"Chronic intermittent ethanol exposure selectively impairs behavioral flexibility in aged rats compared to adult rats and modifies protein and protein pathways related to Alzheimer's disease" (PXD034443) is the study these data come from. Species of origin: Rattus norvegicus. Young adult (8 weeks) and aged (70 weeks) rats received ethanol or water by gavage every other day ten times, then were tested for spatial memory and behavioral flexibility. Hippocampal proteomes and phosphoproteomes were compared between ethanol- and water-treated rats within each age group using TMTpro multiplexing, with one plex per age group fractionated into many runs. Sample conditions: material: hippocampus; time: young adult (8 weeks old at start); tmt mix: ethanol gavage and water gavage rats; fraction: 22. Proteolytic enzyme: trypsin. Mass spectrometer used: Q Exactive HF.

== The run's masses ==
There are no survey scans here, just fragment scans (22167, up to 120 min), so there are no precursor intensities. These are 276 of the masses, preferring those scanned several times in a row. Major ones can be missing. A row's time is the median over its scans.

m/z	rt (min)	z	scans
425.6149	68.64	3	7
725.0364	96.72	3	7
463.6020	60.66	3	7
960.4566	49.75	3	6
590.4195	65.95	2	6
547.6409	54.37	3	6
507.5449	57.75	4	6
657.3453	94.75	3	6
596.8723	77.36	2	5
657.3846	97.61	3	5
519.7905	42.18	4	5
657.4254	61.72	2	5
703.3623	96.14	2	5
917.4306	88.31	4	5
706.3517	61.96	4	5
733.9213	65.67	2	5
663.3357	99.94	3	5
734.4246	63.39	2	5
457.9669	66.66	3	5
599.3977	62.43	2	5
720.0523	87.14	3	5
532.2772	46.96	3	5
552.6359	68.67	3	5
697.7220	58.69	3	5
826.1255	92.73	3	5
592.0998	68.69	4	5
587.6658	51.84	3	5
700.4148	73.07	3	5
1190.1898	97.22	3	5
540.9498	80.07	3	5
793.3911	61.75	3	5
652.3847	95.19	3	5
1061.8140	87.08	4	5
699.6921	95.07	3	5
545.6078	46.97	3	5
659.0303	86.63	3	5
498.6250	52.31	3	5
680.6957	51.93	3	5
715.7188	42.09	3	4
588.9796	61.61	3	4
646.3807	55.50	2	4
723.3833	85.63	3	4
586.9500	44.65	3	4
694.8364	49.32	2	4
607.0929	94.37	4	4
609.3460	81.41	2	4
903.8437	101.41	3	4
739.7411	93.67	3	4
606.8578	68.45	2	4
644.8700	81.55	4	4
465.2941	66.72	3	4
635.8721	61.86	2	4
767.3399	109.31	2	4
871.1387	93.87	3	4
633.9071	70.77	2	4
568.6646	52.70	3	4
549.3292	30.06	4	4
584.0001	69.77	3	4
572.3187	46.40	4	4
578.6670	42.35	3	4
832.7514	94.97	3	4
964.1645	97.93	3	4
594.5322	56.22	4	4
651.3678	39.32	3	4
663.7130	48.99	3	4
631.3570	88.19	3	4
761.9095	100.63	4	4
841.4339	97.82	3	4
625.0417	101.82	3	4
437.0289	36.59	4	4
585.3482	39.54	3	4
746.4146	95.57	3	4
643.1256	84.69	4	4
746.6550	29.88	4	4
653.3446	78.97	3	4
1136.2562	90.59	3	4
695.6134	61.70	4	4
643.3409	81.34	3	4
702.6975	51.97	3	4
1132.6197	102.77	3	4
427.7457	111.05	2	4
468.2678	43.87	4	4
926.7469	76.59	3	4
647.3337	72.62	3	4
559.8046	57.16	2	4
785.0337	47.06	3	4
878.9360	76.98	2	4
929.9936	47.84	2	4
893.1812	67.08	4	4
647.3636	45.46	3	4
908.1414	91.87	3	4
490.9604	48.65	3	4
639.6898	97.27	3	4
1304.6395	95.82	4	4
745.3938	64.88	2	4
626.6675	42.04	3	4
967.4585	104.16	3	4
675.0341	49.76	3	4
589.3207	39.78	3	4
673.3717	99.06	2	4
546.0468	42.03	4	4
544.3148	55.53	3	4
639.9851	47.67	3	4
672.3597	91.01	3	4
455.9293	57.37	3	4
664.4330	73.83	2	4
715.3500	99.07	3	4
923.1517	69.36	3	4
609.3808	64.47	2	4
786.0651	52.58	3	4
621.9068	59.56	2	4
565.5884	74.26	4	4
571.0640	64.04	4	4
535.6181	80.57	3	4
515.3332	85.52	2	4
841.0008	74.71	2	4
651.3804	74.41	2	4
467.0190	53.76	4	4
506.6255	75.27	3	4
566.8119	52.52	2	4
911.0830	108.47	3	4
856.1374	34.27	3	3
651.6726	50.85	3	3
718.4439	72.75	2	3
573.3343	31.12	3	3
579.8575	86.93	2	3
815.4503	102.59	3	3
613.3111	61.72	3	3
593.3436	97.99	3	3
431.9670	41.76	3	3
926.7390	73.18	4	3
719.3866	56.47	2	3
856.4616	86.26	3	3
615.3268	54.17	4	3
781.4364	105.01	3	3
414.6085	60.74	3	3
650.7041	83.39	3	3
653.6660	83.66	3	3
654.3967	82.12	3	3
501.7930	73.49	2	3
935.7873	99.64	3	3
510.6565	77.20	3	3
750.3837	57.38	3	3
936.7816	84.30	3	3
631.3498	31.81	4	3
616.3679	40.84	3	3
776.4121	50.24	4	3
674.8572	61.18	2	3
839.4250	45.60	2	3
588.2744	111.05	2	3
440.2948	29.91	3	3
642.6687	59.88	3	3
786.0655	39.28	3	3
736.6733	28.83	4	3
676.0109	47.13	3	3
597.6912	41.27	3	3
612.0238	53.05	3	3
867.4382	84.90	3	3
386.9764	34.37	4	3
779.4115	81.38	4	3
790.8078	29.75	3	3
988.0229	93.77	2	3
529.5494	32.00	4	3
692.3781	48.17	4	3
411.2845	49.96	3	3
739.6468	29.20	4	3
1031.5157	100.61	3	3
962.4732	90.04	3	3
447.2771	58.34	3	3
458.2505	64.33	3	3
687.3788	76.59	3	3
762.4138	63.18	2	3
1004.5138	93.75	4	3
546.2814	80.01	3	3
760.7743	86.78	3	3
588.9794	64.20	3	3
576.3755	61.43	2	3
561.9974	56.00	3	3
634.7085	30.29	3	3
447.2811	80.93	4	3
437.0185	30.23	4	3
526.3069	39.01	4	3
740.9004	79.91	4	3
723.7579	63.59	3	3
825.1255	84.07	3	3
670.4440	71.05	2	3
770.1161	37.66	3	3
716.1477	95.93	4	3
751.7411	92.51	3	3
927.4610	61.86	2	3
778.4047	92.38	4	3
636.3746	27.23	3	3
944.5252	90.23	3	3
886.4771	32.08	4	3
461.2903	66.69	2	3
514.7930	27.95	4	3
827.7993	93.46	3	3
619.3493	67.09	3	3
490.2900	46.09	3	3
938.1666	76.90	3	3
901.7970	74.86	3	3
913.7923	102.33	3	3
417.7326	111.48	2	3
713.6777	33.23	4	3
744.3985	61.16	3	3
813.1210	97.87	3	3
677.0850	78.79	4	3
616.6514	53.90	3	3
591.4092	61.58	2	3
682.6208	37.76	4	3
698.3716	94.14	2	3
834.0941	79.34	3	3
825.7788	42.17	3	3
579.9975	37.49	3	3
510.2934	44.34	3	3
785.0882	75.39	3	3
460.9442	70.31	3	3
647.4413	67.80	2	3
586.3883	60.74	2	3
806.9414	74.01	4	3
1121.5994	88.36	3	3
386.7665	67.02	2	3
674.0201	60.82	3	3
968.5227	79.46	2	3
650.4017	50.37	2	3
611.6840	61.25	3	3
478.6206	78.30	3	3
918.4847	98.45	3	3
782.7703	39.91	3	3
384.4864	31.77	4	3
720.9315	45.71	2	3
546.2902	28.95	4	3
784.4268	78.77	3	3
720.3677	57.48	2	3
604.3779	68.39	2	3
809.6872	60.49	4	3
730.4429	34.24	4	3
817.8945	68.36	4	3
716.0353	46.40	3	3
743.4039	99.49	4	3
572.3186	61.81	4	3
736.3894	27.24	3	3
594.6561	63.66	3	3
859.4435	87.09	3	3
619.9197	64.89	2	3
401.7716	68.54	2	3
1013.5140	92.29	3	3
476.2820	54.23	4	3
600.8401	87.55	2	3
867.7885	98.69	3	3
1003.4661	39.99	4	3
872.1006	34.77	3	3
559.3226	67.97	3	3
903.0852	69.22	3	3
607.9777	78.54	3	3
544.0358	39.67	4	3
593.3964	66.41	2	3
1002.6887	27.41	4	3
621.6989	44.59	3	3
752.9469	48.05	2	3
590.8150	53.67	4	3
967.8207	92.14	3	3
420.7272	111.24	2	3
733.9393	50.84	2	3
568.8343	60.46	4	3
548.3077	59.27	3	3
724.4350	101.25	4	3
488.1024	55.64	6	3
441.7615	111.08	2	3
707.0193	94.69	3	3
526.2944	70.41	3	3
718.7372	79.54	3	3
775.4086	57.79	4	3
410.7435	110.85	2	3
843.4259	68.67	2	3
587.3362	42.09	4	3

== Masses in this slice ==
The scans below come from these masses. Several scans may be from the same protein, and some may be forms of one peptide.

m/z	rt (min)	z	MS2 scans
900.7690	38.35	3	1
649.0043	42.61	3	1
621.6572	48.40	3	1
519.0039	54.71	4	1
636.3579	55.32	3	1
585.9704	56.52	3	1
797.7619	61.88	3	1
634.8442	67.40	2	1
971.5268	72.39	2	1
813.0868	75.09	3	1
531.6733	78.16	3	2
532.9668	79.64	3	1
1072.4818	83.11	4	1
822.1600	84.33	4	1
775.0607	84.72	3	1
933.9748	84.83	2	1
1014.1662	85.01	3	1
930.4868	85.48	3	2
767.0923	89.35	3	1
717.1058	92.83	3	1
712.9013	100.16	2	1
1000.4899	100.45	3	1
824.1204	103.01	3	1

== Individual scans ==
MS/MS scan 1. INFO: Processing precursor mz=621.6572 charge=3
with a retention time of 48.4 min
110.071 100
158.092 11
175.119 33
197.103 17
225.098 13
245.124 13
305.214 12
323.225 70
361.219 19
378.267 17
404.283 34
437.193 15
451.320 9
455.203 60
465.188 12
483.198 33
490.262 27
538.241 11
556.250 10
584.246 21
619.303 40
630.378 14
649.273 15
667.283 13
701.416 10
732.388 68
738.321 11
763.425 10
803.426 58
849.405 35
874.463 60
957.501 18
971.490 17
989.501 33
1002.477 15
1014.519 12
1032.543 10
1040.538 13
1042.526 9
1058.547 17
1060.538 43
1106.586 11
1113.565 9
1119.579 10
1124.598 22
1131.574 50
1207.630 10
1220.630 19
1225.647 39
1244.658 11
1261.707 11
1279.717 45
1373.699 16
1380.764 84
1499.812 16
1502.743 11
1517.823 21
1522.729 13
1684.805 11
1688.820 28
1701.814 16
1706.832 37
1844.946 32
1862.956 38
Peak labels: 175.12 is y1, 361.22 is y3, 490.26 is y4, 619.30 is y5, 732.39 is y6, 803.43 is y7, 874.46 is y8, 989.50 is b6, 1060.54 is b7, 1131.57 is b8, 1244.66 is b9, 1373.70 is b10, 1502.74 is b11, 158.09 is y1-NH3, 245.12 is y2-NH3, 957.50 is y9-H2O, 1058.55 is y10-H2O, 971.49 is b6-H2O, 1042.53 is b7-H2O, 1113.57 is b8-H2O, 1032.54 is a7, 1862.96 is precursor, 197.10 is internal SH-CO, 225.10 is internal SH, 110.07 is imm(H), 305.21 is tag ion
Peptide call: [TMTpro]-Q[Ammonia-loss]FSHTTAALEEVSR
Estimated probability: 70%

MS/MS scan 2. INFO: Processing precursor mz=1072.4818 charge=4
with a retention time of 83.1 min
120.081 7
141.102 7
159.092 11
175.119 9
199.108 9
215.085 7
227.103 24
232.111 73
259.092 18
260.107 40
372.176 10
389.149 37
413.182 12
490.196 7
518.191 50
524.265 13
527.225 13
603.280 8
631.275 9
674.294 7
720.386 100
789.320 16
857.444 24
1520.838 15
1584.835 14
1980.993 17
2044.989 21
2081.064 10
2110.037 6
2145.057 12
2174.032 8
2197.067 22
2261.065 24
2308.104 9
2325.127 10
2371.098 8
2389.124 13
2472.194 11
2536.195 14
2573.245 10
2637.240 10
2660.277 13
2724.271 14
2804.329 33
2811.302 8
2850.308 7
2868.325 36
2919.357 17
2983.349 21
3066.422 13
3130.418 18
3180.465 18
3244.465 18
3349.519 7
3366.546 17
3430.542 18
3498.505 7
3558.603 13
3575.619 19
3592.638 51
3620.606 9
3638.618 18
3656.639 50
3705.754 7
Peak labels: 175.12 is y1, 524.27 is y4, 720.39 is y6, 857.44 is y7, 120.08 is imm(F), 159.09 is imm(W)
Peptide call: [TMTpro]-C[Carbamidomethyl]VEELPEWNFDGSSTFQSEGSNSDM[Oxidation]YLHPVAMFR
Estimated probability: 60%

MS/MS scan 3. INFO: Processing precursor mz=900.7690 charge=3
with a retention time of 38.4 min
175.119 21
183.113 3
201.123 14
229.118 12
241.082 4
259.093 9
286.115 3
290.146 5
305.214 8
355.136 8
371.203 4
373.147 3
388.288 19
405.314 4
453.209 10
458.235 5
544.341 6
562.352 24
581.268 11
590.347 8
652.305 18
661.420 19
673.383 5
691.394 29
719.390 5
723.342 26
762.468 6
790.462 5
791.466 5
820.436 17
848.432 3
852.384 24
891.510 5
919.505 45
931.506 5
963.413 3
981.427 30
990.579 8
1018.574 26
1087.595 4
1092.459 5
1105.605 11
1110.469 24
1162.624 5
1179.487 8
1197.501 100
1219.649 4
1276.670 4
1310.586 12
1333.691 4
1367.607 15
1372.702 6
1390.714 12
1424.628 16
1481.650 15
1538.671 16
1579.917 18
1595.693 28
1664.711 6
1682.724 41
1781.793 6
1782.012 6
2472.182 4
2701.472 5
Peak labels: 175.12 is y1, 290.15 is y2, 453.21 is y3, 581.27 is y4, 652.31 is y5, 723.34 is y6, 852.38 is y7, 981.43 is y8, 1110.47 is y9, 1197.50 is y10, 1310.59 is y11, 1367.61 is y12, 1424.63 is y13, 1481.65 is y14, 1538.67 is y15, 1595.69 is y16, 1682.72 is y17, 1781.79 is y18, 2472.18 is y21, 229.12 is b2, 661.42 is b3, 790.46 is b4, 919.51 is b5, 1018.57 is b6, 1105.61 is b7, 1162.62 is b8, 1219.65 is b9, 1276.67 is b10, 1333.69 is b11, 1390.71 is b12, 963.41 is y8-H2O, 1092.46 is y9-H2O, 1179.49 is y10-H2O, 1664.71 is y17-H2O, 1087.60 is b7-H2O, 1372.70 is b12-H2O, 201.12 is a2, 762.47 is a4, 891.51 is a5, 990.58 is a6, 241.08 is internal EE-H2O, 259.09 is internal EE, 544.34 is internal EK[TMTpro]-H2O, 562.35 is internal EK[TMTpro], 673.38 is internal EK[TMTpro]E-H2O, 691.39 is internal EK[TMTpro]E, 820.44 is internal EK[TMTpro]EE, 305.21 is tag ion, 791.47 is b4 13C
Peptide call: VEK[TMTpro]EEVSGGGGGISEEEAAQYDR
Estimated probability: 99%

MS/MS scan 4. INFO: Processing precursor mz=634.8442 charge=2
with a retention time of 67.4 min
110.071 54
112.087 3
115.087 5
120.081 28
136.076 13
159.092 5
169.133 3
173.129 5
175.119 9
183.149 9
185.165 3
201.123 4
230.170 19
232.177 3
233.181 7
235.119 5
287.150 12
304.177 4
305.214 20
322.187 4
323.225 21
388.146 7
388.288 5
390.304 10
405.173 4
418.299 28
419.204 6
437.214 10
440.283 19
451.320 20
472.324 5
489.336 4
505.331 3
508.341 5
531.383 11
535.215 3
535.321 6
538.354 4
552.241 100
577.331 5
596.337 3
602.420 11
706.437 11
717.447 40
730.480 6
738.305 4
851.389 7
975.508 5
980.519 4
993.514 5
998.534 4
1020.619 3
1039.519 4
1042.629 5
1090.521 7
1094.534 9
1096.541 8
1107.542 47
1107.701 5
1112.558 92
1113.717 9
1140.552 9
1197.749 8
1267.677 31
Peak labels: 405.17 is y3, 552.24 is y4, 738.31 is y6, 851.39 is y7, 418.30 is b1, 531.38 is b2, 602.42 is b3, 717.45 is b4, 1020.62 is b6, 388.15 is y3-NH3, 535.22 is y4-NH3, 390.30 is a1, 419.20 is internal DFR, 112.09 is imm(R-NH3), 120.08 is imm(F), 305.21 is tag ion
Peptide call: [TMTpro]-LIADFRDD
Estimated probability: 99%

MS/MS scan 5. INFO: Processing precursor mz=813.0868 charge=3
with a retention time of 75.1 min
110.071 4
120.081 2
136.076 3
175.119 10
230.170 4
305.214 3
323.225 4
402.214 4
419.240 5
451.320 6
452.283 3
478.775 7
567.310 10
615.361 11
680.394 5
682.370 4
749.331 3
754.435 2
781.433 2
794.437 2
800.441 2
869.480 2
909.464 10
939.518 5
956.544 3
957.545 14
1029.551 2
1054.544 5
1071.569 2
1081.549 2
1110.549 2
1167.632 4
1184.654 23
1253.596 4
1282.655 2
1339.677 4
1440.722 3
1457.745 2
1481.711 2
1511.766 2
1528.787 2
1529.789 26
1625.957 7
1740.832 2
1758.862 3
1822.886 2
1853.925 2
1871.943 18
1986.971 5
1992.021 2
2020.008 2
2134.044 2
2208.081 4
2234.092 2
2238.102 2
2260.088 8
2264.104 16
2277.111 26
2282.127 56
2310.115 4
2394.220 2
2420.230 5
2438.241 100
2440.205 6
Peak labels: 175.12 is y1, 419.24 is y3, 615.36 is y5, 956.54 is y8, 478.78 is y8 2+, 1071.57 is y9, 1184.65 is y10, 1457.75 is y13, 1528.79 is y14, 452.28 is b1, 567.31 is b2, 680.39 is b3, 794.44 is b4, 909.46 is b5, 1081.55 is b7, 1253.60 is b9, 1481.71 is b11, 1822.89 is b14, 402.21 is y3-NH3, 754.44 is y6-NH3, 939.52 is y8-NH3, 1054.54 is y9-NH3, 1167.63 is y10-NH3, 1282.66 is y11-NH3, 1339.68 is y12-NH3, 1440.72 is y13-NH3, 1511.77 is y14-NH3, 1740.83 is y16-NH3, 1853.93 is y17-NH3, 120.08 is imm(F), 305.21 is tag ion
Peptide call: [TMTpro]-FDINDATGDLDANRPVPFR
Estimated probability: 99%

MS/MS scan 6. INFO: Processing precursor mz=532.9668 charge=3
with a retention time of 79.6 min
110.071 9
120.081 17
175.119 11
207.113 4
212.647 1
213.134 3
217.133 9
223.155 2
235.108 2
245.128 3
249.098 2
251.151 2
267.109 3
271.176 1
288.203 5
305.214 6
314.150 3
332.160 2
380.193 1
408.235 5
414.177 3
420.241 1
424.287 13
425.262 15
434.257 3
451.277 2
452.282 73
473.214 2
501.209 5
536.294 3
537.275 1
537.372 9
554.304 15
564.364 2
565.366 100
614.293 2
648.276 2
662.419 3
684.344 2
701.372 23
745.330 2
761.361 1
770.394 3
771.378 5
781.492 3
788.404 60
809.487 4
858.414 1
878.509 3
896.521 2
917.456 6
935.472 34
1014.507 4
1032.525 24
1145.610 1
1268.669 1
Peak labels: 175.12 is y1, 288.20 is y2, 425.26 is y3, 213.13 is y3 2+, 554.30 is y4, 701.37 is y5, 788.40 is y6, 935.47 is y7, 1032.53 is y8, 1145.61 is y9, 452.28 is b1, 565.37 is b2, 662.42 is b3, 809.49 is b4, 896.52 is b5, 271.18 is y2-NH3, 408.24 is y3-NH3, 536.29 is y4-H2O, 537.28 is y4-NH3, 684.34 is y5-NH3, 770.39 is y6-H2O, 771.38 is y6-NH3, 917.46 is y7-H2O, 1014.51 is y8-H2O, 878.51 is b5-H2O, 424.29 is a1, 537.37 is a2, 781.49 is a4, 207.11 is internal FS-CO, 217.13 is internal PF-CO, 223.16 is internal HI-CO, 235.11 is internal FS, 245.13 is internal PF, 249.10 is internal EH-H2O, 251.15 is internal HI, 267.11 is internal EH, 314.15 is internal PFS-H2O, 332.16 is internal PFS, 380.19 is internal EHI, 414.18 is internal FEH, 501.21 is internal SFEH, 745.33 is internal PFSFEH, 110.07 is imm(H), 120.08 is imm(F), 305.21 is tag ion
Peptide call: [TMTpro]-FLPFSFEHIR
Estimated probability: 99%

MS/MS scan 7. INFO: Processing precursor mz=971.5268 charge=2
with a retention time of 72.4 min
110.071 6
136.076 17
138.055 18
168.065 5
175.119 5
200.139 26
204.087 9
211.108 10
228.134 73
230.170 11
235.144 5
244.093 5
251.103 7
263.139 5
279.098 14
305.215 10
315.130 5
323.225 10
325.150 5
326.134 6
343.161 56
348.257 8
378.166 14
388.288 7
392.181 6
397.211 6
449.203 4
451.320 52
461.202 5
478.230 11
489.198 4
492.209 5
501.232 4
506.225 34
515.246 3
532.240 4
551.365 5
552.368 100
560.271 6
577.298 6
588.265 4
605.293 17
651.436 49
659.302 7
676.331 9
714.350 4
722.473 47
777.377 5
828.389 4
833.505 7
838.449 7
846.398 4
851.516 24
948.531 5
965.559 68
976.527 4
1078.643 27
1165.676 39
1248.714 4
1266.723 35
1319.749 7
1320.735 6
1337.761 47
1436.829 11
Peak labels: 451.32 is y1, 552.37 is y2, 651.44 is y3, 722.47 is y4, 851.52 is y5, 965.56 is y6, 1078.64 is y7, 1165.68 is y8, 1266.72 is y9, 1337.76 is y10, 1436.83 is y11, 228.13 is b2, 343.16 is b3, 506.23 is b4, 605.29 is b5, 676.33 is b6, 777.38 is b7, 833.51 is y5-H2O, 948.53 is y6-NH3, 1248.71 is y9-H2O, 1319.75 is y10-H2O, 1320.74 is y10-NH3, 211.11 is b2-NH3, 325.15 is b3-H2O, 326.13 is b3-NH3, 489.20 is b4-NH3, 588.27 is b5-NH3, 659.30 is b6-NH3, 846.40 is b8-H2O, 200.14 is a2, 478.23 is a4, 577.30 is a5, 235.14 is internal YV-CO, 244.09 is internal NE, 251.10 is internal DY-CO, 263.14 is internal YV, 279.10 is internal DY, 315.13 is internal NEA, 378.17 is internal DYV, 392.18 is internal LDY, 449.20 is internal DYVA, 136.08 is imm(Y), 305.22 is tag ion
Peptide call: NLDYVATSINEAVTK[TMTpro]
Estimated probability: 99%

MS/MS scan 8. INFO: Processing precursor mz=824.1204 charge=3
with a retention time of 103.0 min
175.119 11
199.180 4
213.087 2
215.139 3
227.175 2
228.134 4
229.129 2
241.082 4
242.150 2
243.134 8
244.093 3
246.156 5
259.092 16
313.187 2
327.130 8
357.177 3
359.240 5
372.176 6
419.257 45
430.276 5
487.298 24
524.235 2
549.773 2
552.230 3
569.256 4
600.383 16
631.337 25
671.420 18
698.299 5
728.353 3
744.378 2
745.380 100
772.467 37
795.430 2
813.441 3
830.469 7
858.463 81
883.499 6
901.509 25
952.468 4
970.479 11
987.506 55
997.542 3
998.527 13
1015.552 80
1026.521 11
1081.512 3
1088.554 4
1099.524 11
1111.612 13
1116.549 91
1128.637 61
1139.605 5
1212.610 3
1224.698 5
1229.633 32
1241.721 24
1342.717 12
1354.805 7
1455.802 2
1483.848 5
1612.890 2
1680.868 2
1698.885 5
Peak labels: 175.12 is y1, 246.16 is y2, 359.24 is y3, 430.28 is y4, 487.30 is y5, 600.38 is y6, 671.42 is y7, 772.47 is y8, 901.51 is y9, 1015.55 is y10, 1128.64 is y11, 1241.72 is y12, 1354.81 is y13, 1483.85 is y14, 1612.89 is y15, 419.26 is b1, 631.34 is b3, 745.38 is b4, 858.46 is b5, 987.51 is b6, 1116.55 is b7, 1229.63 is b8, 1342.72 is b9, 1455.80 is b10, 1698.89 is b12, 229.13 is y2-NH3, 883.50 is y9-H2O, 997.54 is y10-H2O, 998.53 is y10-NH3, 1111.61 is y11-NH3, 1224.70 is y12-NH3, 728.35 is b4-NH3, 970.48 is b6-NH3, 1099.52 is b7-NH3, 1212.61 is b8-NH3, 1680.87 is b12-H2O, 830.47 is a5, 1088.55 is a7, 199.18 is internal LL-CO, 213.09 is internal PD, 215.14 is internal LE-CO, 227.18 is internal LL, 228.13 is internal NL, 241.08 is internal EE-H2O, 242.15 is internal ALG, 243.13 is internal LE, 244.09 is internal NE, 259.09 is internal EE, 313.19 is internal ALGA, 327.13 is internal PDN, 357.18 is internal NLE, 372.18 is internal LEE, 569.26 is internal PDNLE, 698.30 is internal PDNLEE
Peptide call: [TMTpro]-NPDNLEELLLNETALGALAR
Estimated probability: 99%

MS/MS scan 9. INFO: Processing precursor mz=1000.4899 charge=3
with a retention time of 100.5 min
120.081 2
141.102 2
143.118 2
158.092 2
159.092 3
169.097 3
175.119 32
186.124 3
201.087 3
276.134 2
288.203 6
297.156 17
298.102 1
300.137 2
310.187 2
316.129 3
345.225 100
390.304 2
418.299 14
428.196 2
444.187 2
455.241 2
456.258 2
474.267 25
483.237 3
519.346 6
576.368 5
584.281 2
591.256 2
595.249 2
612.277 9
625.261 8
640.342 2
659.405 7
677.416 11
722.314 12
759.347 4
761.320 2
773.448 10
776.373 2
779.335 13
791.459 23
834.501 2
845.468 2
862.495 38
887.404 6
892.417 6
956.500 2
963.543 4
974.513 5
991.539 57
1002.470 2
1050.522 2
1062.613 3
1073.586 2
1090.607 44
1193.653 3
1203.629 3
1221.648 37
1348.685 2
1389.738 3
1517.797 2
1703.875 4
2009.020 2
Peak labels: 175.12 is y1, 288.20 is y2, 345.23 is y3, 474.27 is y4, 625.26 is y5, 722.31 is y6, 779.34 is y7, 892.42 is y8, 584.28 is y10 2+, 418.30 is b1, 519.35 is b2, 576.37 is b3, 677.42 is b4, 791.46 is b5, 862.50 is b6, 991.54 is b7, 1090.61 is b8, 1221.65 is b9, 1389.74 is b11, 1517.80 is b12, 1703.88 is b13, 158.09 is y1-NH3, 456.26 is y4-H2O, 761.32 is y7-H2O, 1002.47 is y9-H2O, 659.41 is b4-H2O, 773.45 is b5-H2O, 845.47 is b6-NH3, 974.51 is b7-NH3, 1073.59 is b8-NH3, 1203.63 is b9-H2O, 390.30 is a1, 834.50 is a6, 963.54 is a7, 1062.61 is a8, 1193.65 is a9, 141.10 is internal PA-CO, 169.10 is internal PA, 201.09 is internal AE, 276.13 is internal FQ, 297.16 is internal PAQ, 300.14 is internal MPA, 316.13 is internal WE, 428.20 is internal MPAQ, 444.19 is internal QWE, 483.24 is internal PAQW, 591.26 is internal QWEF, 612.28 is internal PAQWE, 759.35 is internal PAQWEF, 120.08 is imm(F), 159.09 is imm(W)
Peptide call: [TMTpro]-ITGTNAEVMPAQWEFQIGPC[Trioxidation]EGIR
Estimated probability: 90%

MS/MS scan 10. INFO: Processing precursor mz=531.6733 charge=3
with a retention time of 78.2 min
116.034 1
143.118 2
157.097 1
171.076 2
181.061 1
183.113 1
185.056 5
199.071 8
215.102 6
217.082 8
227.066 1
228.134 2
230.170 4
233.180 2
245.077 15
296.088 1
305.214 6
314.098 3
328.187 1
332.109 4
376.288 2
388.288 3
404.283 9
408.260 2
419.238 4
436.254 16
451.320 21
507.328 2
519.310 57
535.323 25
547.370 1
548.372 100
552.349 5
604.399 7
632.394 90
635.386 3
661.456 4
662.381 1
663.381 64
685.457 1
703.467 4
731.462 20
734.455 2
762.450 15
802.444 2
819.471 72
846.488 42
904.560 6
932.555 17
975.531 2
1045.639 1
Peak labels: 451.32 is y1, 548.37 is y2, 661.46 is y3, 436.25 is b1, 535.32 is b2, 663.38 is b3, 762.45 is b4, 819.47 is b5, 932.56 is b6, 1045.64 is b7, 802.44 is b5-NH3, 408.26 is a1, 507.33 is a2, 635.39 is a3, 734.46 is a4, 904.56 is a6, 157.10 is internal VG, 228.13 is internal VQ, 305.21 is tag ion
Peptide call: [TMTpro]-MVQVGLLPK[TMTpro]
Estimated probability: 99%

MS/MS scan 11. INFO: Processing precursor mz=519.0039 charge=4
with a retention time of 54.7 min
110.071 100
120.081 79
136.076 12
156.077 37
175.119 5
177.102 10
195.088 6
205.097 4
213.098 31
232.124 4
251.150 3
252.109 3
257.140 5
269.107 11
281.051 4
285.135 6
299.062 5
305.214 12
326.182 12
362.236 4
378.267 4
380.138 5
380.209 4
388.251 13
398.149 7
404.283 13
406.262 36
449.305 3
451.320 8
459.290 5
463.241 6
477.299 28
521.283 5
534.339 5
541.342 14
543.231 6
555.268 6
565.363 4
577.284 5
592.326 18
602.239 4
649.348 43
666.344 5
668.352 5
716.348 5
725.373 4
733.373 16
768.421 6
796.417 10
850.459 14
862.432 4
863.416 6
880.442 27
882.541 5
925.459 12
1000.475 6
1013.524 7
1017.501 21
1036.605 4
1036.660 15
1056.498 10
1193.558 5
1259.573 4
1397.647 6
Peak labels: 156.08 is y1, 213.10 is y2, 326.18 is y3, 463.24 is y4, 232.12 is y4 2+, 577.28 is y5, 733.37 is y7, 880.44 is y8, 1017.50 is y9, 406.26 is b1, 477.30 is b2, 592.33 is b3, 649.35 is b4, 796.42 is b5, 925.46 is b6, 1056.50 is b7, 1193.56 is b8, 1397.65 is b10, 195.09 is y2-H2O, 716.35 is y7-NH3, 863.42 is y8-NH3, 1000.48 is y9-NH3, 1259.57 is y11-H2O, 459.29 is b2-H2O, 378.27 is a1, 449.31 is a2, 768.42 is a5, 177.10 is internal GF-CO, 205.10 is internal GF, 251.15 is internal HL, 252.11 is internal NH, 257.14 is internal HF-CO, 269.11 is internal MH, 285.14 is internal HF, 380.14 is internal EMH-H2O, 398.15 is internal EMH, 110.07 is imm(H), 120.08 is imm(F), 305.21 is tag ion
Peptide call: [TMTpro]-TADGFEMHFGVNHLGH
Estimated probability: 99%

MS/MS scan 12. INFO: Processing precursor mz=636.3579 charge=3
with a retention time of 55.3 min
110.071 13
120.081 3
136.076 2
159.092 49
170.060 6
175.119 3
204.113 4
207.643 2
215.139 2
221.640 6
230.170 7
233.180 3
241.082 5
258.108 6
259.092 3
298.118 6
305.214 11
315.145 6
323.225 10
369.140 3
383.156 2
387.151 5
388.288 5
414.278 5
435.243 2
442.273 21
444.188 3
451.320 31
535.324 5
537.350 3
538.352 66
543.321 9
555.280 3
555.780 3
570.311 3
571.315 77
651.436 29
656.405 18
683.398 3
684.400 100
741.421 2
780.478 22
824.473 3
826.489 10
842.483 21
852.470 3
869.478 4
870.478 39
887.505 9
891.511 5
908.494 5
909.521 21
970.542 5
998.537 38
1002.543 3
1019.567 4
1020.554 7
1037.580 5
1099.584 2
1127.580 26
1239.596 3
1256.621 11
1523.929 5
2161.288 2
Peak labels: 451.32 is y1, 538.35 is y2, 651.44 is y3, 780.48 is y4, 909.52 is y5, 1037.58 is y6, 442.27 is b1, 221.64 is b1 2+, 571.32 is b2, 684.40 is b3, 870.48 is b4, 998.54 is b5, 1127.58 is b6, 1256.62 is b7, 891.51 is y5-H2O, 1019.57 is y6-H2O, 1020.55 is y6-NH3, 852.47 is b4-H2O, 555.78 is b6-NH3 2+, 1239.60 is b7-NH3, 414.28 is a1, 543.32 is a2, 656.41 is a3, 842.48 is a4, 970.54 is a5, 1099.58 is a6, 241.08 is internal EE-H2O, 258.11 is internal QE, 259.09 is internal EE, 315.15 is internal WQ, 369.14 is internal QEE-H2O, 387.15 is internal QEE, 444.19 is internal WQE, 110.07 is imm(H), 159.09 is imm(W), 305.21 is tag ion
Peptide call: [TMTpro]-HELWQEELSK[TMTpro]
Estimated probability: 99%

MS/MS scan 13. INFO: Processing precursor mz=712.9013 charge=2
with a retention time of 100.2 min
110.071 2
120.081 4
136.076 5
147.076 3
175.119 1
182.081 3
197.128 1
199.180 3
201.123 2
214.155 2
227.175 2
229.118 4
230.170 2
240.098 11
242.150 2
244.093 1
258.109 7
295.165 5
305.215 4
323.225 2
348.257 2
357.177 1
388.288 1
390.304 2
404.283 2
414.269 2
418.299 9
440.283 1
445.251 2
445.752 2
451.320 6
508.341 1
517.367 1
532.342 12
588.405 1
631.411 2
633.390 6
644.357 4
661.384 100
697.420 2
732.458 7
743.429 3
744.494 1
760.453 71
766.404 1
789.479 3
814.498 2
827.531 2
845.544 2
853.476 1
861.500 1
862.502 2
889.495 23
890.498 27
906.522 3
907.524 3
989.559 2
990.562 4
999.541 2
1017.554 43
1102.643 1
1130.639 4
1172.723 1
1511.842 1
Peak labels: 182.08 is y1, 295.17 is y2, 418.30 is b1, 532.34 is b2, 661.38 is b3, 760.45 is b4, 889.50 is b5, 1017.55 is b6, 1130.64 is b7, 644.36 is b3-NH3, 743.43 is b4-NH3, 999.54 is b6-H2O, 390.30 is a1, 633.39 is a3, 732.46 is a4, 861.50 is a5, 989.56 is a6, 1102.64 is a7, 199.18 is internal LL-CO, 201.12 is internal EV-CO, 214.16 is internal QL-CO, 227.18 is internal LL, 229.12 is internal EV, 240.10 is internal EQ-H2O, 242.15 is internal QL, 244.09 is internal NE, 258.11 is internal EQ, 357.18 is internal VEQ, 136.08 is imm(Y), 305.22 is tag ion
Peptide call: [TMTpro]-LNEVEQLLY
Estimated probability: 99%

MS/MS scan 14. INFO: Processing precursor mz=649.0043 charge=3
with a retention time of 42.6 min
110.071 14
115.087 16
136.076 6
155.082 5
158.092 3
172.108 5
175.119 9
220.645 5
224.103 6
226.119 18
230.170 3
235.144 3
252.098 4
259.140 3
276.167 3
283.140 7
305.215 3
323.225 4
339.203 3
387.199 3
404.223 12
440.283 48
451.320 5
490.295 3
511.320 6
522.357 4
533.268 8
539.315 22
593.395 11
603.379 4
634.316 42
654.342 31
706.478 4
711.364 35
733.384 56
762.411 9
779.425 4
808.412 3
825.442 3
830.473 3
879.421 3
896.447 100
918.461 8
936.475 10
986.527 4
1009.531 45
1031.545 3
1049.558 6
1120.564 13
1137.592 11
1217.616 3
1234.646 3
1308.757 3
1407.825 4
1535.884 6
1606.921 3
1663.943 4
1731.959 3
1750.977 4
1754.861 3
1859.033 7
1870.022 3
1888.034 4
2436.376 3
Peak labels: 175.12 is y1, 276.17 is y2, 404.22 is y3, 533.27 is y4, 634.32 is y5, 733.38 is y6, 896.45 is y7, 1009.53 is y8, 1137.59 is y9, 1234.65 is y10, 539.32 is b2, 654.34 is b3, 711.36 is b4, 808.41 is b5, 936.48 is b6, 1049.56 is b7, 158.09 is y1-NH3, 259.14 is y2-NH3, 387.20 is y3-NH3, 879.42 is y7-NH3, 1120.56 is y9-NH3, 1217.62 is y10-NH3, 918.46 is b6-H2O, 1031.55 is b7-H2O, 440.28 is a1, 511.32 is a2, 155.08 is internal GP, 226.12 is internal PQ, 283.14 is internal GPQ, 339.20 is internal PQL, 136.08 is imm(Y), 305.22 is tag ion
Peptide call: [TMTpro]-YADGPQLYVTEQTR
Estimated probability: 99%

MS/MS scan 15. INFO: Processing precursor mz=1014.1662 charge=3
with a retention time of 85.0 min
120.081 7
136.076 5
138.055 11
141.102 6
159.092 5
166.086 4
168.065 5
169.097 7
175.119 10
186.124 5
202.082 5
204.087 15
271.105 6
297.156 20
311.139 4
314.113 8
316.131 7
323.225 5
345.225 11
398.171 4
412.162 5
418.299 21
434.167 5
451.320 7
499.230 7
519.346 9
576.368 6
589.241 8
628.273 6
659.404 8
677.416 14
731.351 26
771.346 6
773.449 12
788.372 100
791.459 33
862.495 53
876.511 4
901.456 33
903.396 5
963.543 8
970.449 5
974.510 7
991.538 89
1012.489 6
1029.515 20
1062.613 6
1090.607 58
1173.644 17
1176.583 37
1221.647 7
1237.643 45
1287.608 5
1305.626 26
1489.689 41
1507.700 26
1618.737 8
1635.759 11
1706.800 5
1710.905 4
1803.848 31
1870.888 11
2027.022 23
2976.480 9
Against scan 9, the neutral mass is about 41.03 Da heavier. Shared peaks include scan 9's b3, b4, b5, b6, b7, b8, y1 and y3.
Peak labels: 175.12 is y1, 345.23 is y3, 731.35 is y6, 788.37 is y7, 901.46 is y8, 1029.52 is y9, 1176.58 is y10, 1305.63 is y11, 1507.70 is y12, 1635.76 is y13, 1706.80 is y14, 1803.85 is y15, 418.30 is b1, 519.35 is b2, 576.37 is b3, 677.42 is b4, 791.46 is b5, 862.50 is b6, 991.54 is b7, 1090.61 is b8, 1237.64 is b9, 771.35 is y7-NH3, 1012.49 is y9-NH3, 1287.61 is y11-H2O, 1489.69 is y12-H2O, 1618.74 is y13-NH3, 659.40 is b4-H2O, 773.45 is b5-H2O, 974.51 is b7-NH3, 1173.64 is b9-CH4SO, 963.54 is a7, 1062.61 is a8, 141.10 is internal PA-CO, 169.10 is internal PA, 297.16 is internal PAQ, 316.13 is internal M[Oxidation]PA, 499.23 is internal PAQW[Oxidation], 628.27 is internal PAQW[Oxidation]E, 120.08 is imm(F), 159.09 is imm(W)
Peptide call: [TMTpro]-ITGTNAEVM[Oxidation]PAQW[Oxidation]EFQIGPC[Carbamidomethyl]EGIR
Estimated probability: 90%

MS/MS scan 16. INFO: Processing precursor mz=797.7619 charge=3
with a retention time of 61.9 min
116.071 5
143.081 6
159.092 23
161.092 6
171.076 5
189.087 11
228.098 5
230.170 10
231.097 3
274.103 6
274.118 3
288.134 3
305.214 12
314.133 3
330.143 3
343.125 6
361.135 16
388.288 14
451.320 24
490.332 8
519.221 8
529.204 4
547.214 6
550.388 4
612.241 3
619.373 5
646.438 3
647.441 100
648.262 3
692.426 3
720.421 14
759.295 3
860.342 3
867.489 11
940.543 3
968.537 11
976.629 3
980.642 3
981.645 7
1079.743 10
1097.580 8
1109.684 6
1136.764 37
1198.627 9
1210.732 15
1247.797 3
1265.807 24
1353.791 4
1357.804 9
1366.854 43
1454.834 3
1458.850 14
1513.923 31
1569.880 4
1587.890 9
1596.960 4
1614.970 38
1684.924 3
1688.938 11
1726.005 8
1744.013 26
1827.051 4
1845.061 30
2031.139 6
Peak labels: 451.32 is y1, 550.39 is y2, 647.44 is y3, 1079.74 is y4, 1136.76 is y5, 1265.81 is y6, 1366.85 is y7, 1513.92 is y8, 1614.97 is y9, 1744.01 is y10, 1845.06 is y11, 2031.14 is y12, 189.09 is b2, 361.14 is b4, 547.21 is b5, 648.26 is b6, 1247.80 is y6-H2O, 1596.96 is y9-H2O, 1726.01 is y10-H2O, 1827.05 is y11-H2O, 171.08 is b2-H2O, 228.10 is b3-H2O, 343.13 is b4-H2O, 529.20 is b5-H2O, 759.30 is b7-H2O, 860.34 is b8-H2O, 161.09 is a2, 519.22 is a5, 231.10 is internal TE, 274.10 is internal TGD, 288.13 is internal WT, 490.33 is internal GK[TMTpro], 619.37 is internal EGK[TMTpro], 720.42 is internal TEGK[TMTpro], 159.09 is imm(W), 305.21 is tag ion
Peptide call: STGDWTETFTEGK[TMTpro]PVK[TMTpro]
Estimated probability: 99%

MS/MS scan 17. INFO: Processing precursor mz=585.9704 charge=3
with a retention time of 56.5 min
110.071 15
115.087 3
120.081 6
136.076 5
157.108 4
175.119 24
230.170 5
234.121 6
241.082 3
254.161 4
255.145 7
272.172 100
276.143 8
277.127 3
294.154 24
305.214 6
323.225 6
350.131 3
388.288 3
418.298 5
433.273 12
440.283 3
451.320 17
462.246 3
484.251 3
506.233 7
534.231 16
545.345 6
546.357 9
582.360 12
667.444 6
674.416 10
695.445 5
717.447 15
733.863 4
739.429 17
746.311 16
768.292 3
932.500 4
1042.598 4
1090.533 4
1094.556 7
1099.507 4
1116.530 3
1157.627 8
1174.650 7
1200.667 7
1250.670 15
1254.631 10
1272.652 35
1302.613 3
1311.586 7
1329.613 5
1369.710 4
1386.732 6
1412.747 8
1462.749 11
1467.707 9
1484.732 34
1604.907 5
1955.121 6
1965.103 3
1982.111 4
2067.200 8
Peak labels: 175.12 is y1, 272.17 is y2, 484.25 is y4, 418.30 is b1, 739.43 is b4, 1042.60 is b6, 1157.63 is b7, 1272.65 is b8, 1369.71 is b9, 1484.73 is b10, 157.11 is y1-H2O, 254.16 is y2-H2O, 255.15 is y2-NH3, 1254.63 is b8-H2O, 1467.71 is b10-NH3, 733.86 is b10-H2O 2+, 534.23 is internal FRDD, 120.08 is imm(F), 305.21 is tag ion
Peptide call: [TMTpro]-LIADFRDDPDPR plus a sodium ion in place of a proton (+21.982 Da), site not determined
Estimated probability: 90%

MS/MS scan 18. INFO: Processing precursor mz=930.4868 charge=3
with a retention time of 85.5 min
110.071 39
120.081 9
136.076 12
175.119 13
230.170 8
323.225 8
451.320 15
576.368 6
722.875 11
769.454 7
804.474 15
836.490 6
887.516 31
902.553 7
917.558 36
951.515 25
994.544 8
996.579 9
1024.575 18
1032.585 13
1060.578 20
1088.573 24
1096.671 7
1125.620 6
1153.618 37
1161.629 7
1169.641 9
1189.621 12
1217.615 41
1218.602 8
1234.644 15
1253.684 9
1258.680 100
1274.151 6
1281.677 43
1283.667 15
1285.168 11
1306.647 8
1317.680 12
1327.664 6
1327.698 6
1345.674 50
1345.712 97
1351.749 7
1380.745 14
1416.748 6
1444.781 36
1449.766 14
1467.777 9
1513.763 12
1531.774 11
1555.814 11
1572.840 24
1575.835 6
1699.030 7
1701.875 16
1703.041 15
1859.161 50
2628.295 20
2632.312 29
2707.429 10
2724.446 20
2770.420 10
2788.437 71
Peak labels: 175.12 is y1, 804.47 is y7, 917.56 is y8, 1032.59 is y9, 1161.63 is y10, 1258.68 is y11, 1345.71 is y12, 1444.78 is y13, 1572.84 is y14, 1701.88 is y15, 576.37 is b3, 836.49 is b5, 951.52 is b6, 1088.57 is b7, 1217.62 is b8, 1345.67 is b9, 722.88 is b10 2+, 1531.77 is b11, 1327.70 is y12-H2O, 1555.81 is y14-NH3, 887.52 is b6-CH4SO, 1024.58 is b7-CH4SO, 1153.62 is b8-CH4SO, 1281.68 is b9-CH4SO, 1327.66 is b9-H2O, 1380.75 is b10-CH4SO, 1467.78 is b11-CH4SO, 1513.76 is b11-H2O, 1060.58 is a7, 1189.62 is a8, 1317.68 is a9, 110.07 is imm(H), 120.08 is imm(F)
Peptide call: [TMTpro]-GLTM[Oxidation]LDHEQVSPEDLGAQFLIR
Estimated probability: 99%

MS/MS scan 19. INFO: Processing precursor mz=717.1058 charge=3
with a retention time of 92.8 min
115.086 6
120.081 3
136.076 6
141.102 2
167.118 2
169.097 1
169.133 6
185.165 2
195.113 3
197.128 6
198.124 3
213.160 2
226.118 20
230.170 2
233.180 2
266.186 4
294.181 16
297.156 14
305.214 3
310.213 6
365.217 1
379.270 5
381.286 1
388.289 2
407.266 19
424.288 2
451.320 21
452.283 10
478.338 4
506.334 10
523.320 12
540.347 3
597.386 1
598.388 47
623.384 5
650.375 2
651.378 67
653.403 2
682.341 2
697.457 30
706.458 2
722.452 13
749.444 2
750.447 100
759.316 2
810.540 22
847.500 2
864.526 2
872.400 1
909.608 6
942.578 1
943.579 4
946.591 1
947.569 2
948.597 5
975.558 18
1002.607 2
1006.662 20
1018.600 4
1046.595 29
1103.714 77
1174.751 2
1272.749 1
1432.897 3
Peak labels: 451.32 is y1, 598.39 is y2, 697.46 is y3, 810.54 is y4, 909.61 is y5, 1006.66 is y6, 1103.71 is y7, 1174.75 is y8, 452.28 is b1, 523.32 is b2, 651.38 is b3, 750.45 is b4, 847.50 is b5, 975.56 is b6, 1046.60 is b7, 424.29 is a1, 623.38 is a3, 722.45 is a4, 947.57 is a6, 1018.60 is a7, 141.10 is internal AP-CO, 167.12 is internal PP-CO, 169.10 is internal AP, 169.13 is internal VP-CO, 185.17 is internal VL-CO, 195.11 is internal PP, 197.13 is internal VP, 198.12 is internal PQ-CO, 213.16 is internal VL, 226.12 is internal PQ, 294.18 is internal PPV, 297.16 is internal PQA, 310.21 is internal PVL, 365.22 is internal APPV, 407.27 is internal PPVL, 506.33 is internal PPVLV, 653.40 is internal PPVLVF, 120.08 is imm(F), 305.21 is tag ion
Peptide call: [TMTpro]-FAQVPQAPPVLVFK[TMTpro]
Estimated probability: 99%

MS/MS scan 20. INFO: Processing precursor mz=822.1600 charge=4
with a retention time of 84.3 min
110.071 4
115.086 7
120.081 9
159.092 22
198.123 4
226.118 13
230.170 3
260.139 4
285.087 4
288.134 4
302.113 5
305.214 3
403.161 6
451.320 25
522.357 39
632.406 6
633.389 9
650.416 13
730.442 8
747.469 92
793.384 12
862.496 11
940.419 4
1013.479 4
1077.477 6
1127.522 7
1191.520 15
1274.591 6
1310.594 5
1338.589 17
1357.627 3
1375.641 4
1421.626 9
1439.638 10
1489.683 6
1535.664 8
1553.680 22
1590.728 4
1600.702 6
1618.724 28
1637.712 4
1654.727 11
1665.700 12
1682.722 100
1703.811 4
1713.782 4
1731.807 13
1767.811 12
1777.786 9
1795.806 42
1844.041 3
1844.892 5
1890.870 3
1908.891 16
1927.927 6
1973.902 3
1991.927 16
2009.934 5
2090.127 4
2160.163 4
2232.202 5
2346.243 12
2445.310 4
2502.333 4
Peak labels: 451.32 is y1, 522.36 is y2, 650.42 is y3, 747.47 is y4, 862.50 is y5, 793.38 is b4, 940.42 is b5, 1077.48 is b6, 1191.52 is b7, 1338.59 is b8, 1439.64 is b9, 1553.68 is b10, 1682.72 is b11, 1795.81 is b12, 1908.89 is b13, 2009.93 is b14, 632.41 is y3-H2O, 633.39 is y3-NH3, 730.44 is y4-NH3, 1013.48 is b6-CH4SO, 1127.52 is b7-CH4SO, 1274.59 is b8-CH4SO, 1375.64 is b9-CH4SO, 1421.63 is b9-H2O, 1489.68 is b10-CH4SO, 1535.66 is b10-H2O, 1618.72 is b11-CH4SO, 1665.70 is b11-NH3, 1731.81 is b12-CH4SO, 1777.79 is b12-H2O, 1844.89 is b13-CH4SO, 1890.87 is b13-H2O, 1991.93 is b14-H2O, 1310.59 is a8, 1654.73 is a11, 1767.81 is a12, 198.12 is internal PQ-CO, 226.12 is internal PQ, 260.14 is internal TW-CO, 288.13 is internal TW, 302.11 is internal WD, 403.16 is internal TWD, 110.07 is imm(H), 120.08 is imm(F), 159.09 is imm(W), 305.21 is tag ion
Peptide call: [TMTpro]-C[Carbamidomethyl]VNDM[Oxidation]HNFTNEILTWDLDPQAK[TMTpro]
Estimated probability: 99%

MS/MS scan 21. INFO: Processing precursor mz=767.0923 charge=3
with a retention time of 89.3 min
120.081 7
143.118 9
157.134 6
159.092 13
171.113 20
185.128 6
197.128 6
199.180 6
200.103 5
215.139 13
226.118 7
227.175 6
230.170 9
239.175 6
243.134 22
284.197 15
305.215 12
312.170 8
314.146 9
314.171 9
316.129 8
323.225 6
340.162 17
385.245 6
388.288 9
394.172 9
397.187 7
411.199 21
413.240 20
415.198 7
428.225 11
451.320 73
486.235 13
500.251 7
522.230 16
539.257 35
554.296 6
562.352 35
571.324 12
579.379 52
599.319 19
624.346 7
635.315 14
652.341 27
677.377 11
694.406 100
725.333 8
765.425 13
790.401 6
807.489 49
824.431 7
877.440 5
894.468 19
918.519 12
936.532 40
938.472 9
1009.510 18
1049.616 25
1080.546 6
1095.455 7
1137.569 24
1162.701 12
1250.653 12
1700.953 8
Peak labels: 451.32 is y1, 579.38 is y2, 694.41 is y3, 807.49 is y4, 936.53 is y5, 1049.62 is y6, 1162.70 is y7, 1700.95 is y13, 171.11 is b2, 284.20 is b3, 413.24 is b4, 599.32 is b5, 824.43 is b8, 938.47 is b9, 1009.51 is b10, 1137.57 is b11, 1250.65 is b12, 562.35 is y2-NH3, 677.38 is y3-NH3, 918.52 is y5-H2O, 765.43 is y11-NH3 2+, 143.12 is a2, 385.25 is a4, 571.32 is a5, 157.13 is internal AI-CO, 185.13 is internal AI, 199.18 is internal LL-CO, 200.10 is internal AQ, 215.14 is internal IE-CO, 226.12 is internal PGA, 227.18 is internal LL, 243.13 is internal IE, 314.15 is internal NAQ, 314.17 is internal AIE, 316.13 is internal EW, 340.16 is internal PGAN, 411.20 is internal PGANA, 500.25 is internal AIEW, 539.26 is internal PGANAQ, 159.09 is imm(W), 305.22 is tag ion
Peptide call: VAIEWPGANAQLLEIDQK[TMTpro]
Estimated probability: 99%

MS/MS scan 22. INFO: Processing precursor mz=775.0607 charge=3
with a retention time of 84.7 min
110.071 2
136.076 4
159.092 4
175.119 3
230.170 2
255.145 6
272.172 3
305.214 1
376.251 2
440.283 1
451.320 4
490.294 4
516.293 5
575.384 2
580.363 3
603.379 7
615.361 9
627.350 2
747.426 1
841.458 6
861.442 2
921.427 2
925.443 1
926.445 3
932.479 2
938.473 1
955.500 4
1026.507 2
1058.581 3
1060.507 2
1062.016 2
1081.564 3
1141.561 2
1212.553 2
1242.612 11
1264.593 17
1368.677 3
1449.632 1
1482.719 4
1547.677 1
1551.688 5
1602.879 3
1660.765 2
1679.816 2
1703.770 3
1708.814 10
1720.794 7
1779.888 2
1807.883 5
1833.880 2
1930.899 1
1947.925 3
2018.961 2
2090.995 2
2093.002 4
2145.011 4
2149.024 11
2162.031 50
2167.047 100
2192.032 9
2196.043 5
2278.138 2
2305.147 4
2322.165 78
Peak labels: 175.12 is y1, 272.17 is y2, 516.29 is y4, 615.36 is y5, 841.46 is y7, 955.50 is y8, 1141.56 is y10, 1242.61 is y11, 1720.79 is y15, 1833.88 is y16, 1947.93 is y17, 376.25 is b1, 490.29 is b2, 603.38 is b3, 1081.56 is b7, 1368.68 is b10, 1482.72 is b11, 1708.81 is b13, 1807.88 is b14, 255.15 is y2-NH3, 938.47 is y8-NH3, 1703.77 is y15-NH3, 1930.90 is y17-NH3, 575.38 is a3, 1779.89 is a14, 305.21 is tag ion
Peptide call: [TMTpro]-ANIPIMDTGENPEVPFPR, carrying a sodium ion in place of a proton (+21.982 Da) at an undetermined site
Estimated probability: 90%

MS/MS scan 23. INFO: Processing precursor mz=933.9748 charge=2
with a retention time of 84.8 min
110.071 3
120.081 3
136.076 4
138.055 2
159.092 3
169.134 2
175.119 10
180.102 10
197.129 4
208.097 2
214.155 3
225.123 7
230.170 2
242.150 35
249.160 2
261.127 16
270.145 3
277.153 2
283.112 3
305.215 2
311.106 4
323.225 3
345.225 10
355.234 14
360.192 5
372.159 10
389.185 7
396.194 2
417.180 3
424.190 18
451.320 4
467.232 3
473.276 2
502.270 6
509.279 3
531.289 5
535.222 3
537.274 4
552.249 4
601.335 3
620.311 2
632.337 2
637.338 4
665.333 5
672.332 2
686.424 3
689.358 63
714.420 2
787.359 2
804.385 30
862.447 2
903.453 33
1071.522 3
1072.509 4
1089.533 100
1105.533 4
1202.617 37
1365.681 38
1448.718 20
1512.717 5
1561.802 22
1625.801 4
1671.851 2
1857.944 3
Peak labels: 175.12 is y1, 345.23 is y3, 531.29 is y5, 632.34 is y6, 689.36 is y7, 804.39 is y8, 903.45 is y9, 1089.53 is y10, 1202.62 is y11, 1365.68 is y12, 1512.72 is y13, 1625.80 is y14, 242.15 is b2, 355.23 is b3, 502.27 is b4, 665.33 is b5, 672.33 is y7-NH3, 787.36 is y8-NH3, 1071.52 is y10-H2O, 1072.51 is y10-NH3, 1448.72 is y13-CH4SO, 1561.80 is y14-CH4SO, 225.12 is b2-NH3, 601.34 is b5-CH4SO, 714.42 is b6-CH4SO, 214.16 is a2, 637.34 is a5, 249.16 is internal YI-CO, 261.13 is internal LM[Oxidation], 277.15 is internal YI, 283.11 is internal M[Oxidation]Y-CO, 311.11 is internal M[Oxidation]Y, 389.19 is internal QLM[Oxidation], 424.19 is internal LM[Oxidation]Y, 537.27 is internal LM[Oxidation]YI, 552.25 is internal QLM[Oxidation]Y, 136.08 is imm(Y), 159.09 is imm(W)
Peptide call: IQLM[Oxidation]YIWVDGTGEGLR
Estimated probability: 99%

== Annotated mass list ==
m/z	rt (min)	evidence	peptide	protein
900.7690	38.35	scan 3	VEK[TMTpro]EEVSGGGGGISEEEAAQYDR	Sae1
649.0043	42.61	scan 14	[TMTpro]-YADGPQLYVTEQTR	Elmo2
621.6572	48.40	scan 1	[TMTpro]-Q[Ammonia-loss]FSHTTAALEEVSR (uncertain)	Rtn3, if the peptide is right
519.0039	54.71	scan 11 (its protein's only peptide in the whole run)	[TMTpro]-TADGFEMHFGVNHLGH	Rdh11 (rests on one peptide)
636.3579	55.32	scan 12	[TMTpro]-HELWQEELSK[TMTpro]	Kifap3
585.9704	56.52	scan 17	[TMTpro]-LIADFRDDPDPR with a sodium ion in place of a proton (+21.982 Da) (unlocalised)	Got1
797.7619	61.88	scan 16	STGDWTETFTEGK[TMTpro]PVK[TMTpro]	Rtn3
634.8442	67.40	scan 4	[TMTpro]-LIADFRDD	Got1
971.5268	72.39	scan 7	NLDYVATSINEAVTK[TMTpro]	Got1
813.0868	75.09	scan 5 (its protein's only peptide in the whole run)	[TMTpro]-FDINDATGDLDANRPVPFR	Trrap (rests on one peptide)
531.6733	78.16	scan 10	[TMTpro]-MVQVGLLPK[TMTpro]	Kifap3
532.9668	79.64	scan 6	[TMTpro]-FLPFSFEHIR	Atp6v0a1
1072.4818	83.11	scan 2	[TMTpro]-C[Carbamidomethyl]VEELPEWNFDGSSTFQSEGSNSDM[Oxidation]YLHPVAMFR (uncertain)	Glul, if the peptide is right
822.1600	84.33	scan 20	[TMTpro]-C[Carbamidomethyl]VNDM[Oxidation]HNFTNEILTWDLDPQAK[TMTpro]	Rtn3
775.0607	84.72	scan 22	[TMTpro]-ANIPIMDTGENPEVPFPR with a sodium ion in place of a proton (+21.982 Da); the site is not settled	Atp6v0a1
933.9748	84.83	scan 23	IQLM[Oxidation]YIWVDGTGEGLR	Glul
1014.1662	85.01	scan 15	[TMTpro]-ITGTNAEVM[Oxidation]PAQW[Oxidation]EFQIGPC[Carbamidomethyl]EGIR	Glul
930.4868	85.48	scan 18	[TMTpro]-GLTM[Oxidation]LDHEQVSPEDLGAQFLIR	Sae1
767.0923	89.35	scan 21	VAIEWPGANAQLLEIDQK[TMTpro]	Elmo2
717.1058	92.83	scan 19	[TMTpro]-FAQVPQAPPVLVFK[TMTpro]	Got1
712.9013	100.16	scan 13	[TMTpro]-LNEVEQLLY	Kifap3
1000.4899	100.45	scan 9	[TMTpro]-ITGTNAEVMPAQWEFQIGPC[Trioxidation]EGIR	Glul
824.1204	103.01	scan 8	[TMTpro]-NPDNLEELLLNETALGALAR	Kifap3

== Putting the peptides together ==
- Scans 3 and 18: 2 peptides of SUMO-activating enzyme subunit 1 (Sae1, Q6AXQ0). These scans cover residues 2-24 and 65-86 of its 349 residues.
- Scans 4, 7, 17 and 19: 4 peptides of Aspartate aminotransferase, cytoplasmic (Got1, P13221). These scans cover residues 7-32 and 397-411 of its 413 residues.
- Scans 6 and 22: 2 peptides of V-type proton ATPase 116 kDa subunit a 1 (Atp6v0a1, P25286). These scans cover residues 75-92 and 823-832 of its 838 residues.
- Scans 8, 10, 12 and 13: 4 peptides of Kinesin-associated protein 3 (Kifap3, A0A0G2K0P1). These scans cover residues 102-110, 178-197, 250-259 and 426-434 of its 838 residues.
- Scans 9, 15 and 23: 2 peptides of Glutamine synthetase (Glul, P09606). These scans cover residues 26-41 and 190-213 of its 373 residues. Scan 2 may belong here too.
- Scans 14 and 21: 2 peptides of Engulfment and cell motility 2 (Elmo2, A0A8I6G6K9). These scans cover residues 24-41 and 67-80 of its 734 residues.
- Scans 16 and 20: 2 peptides of Reticulon-3 (Rtn3, Q6RJR6). These scans cover residues 294-315 and 366-381 of its 940 residues. Scan 1 may belong here too.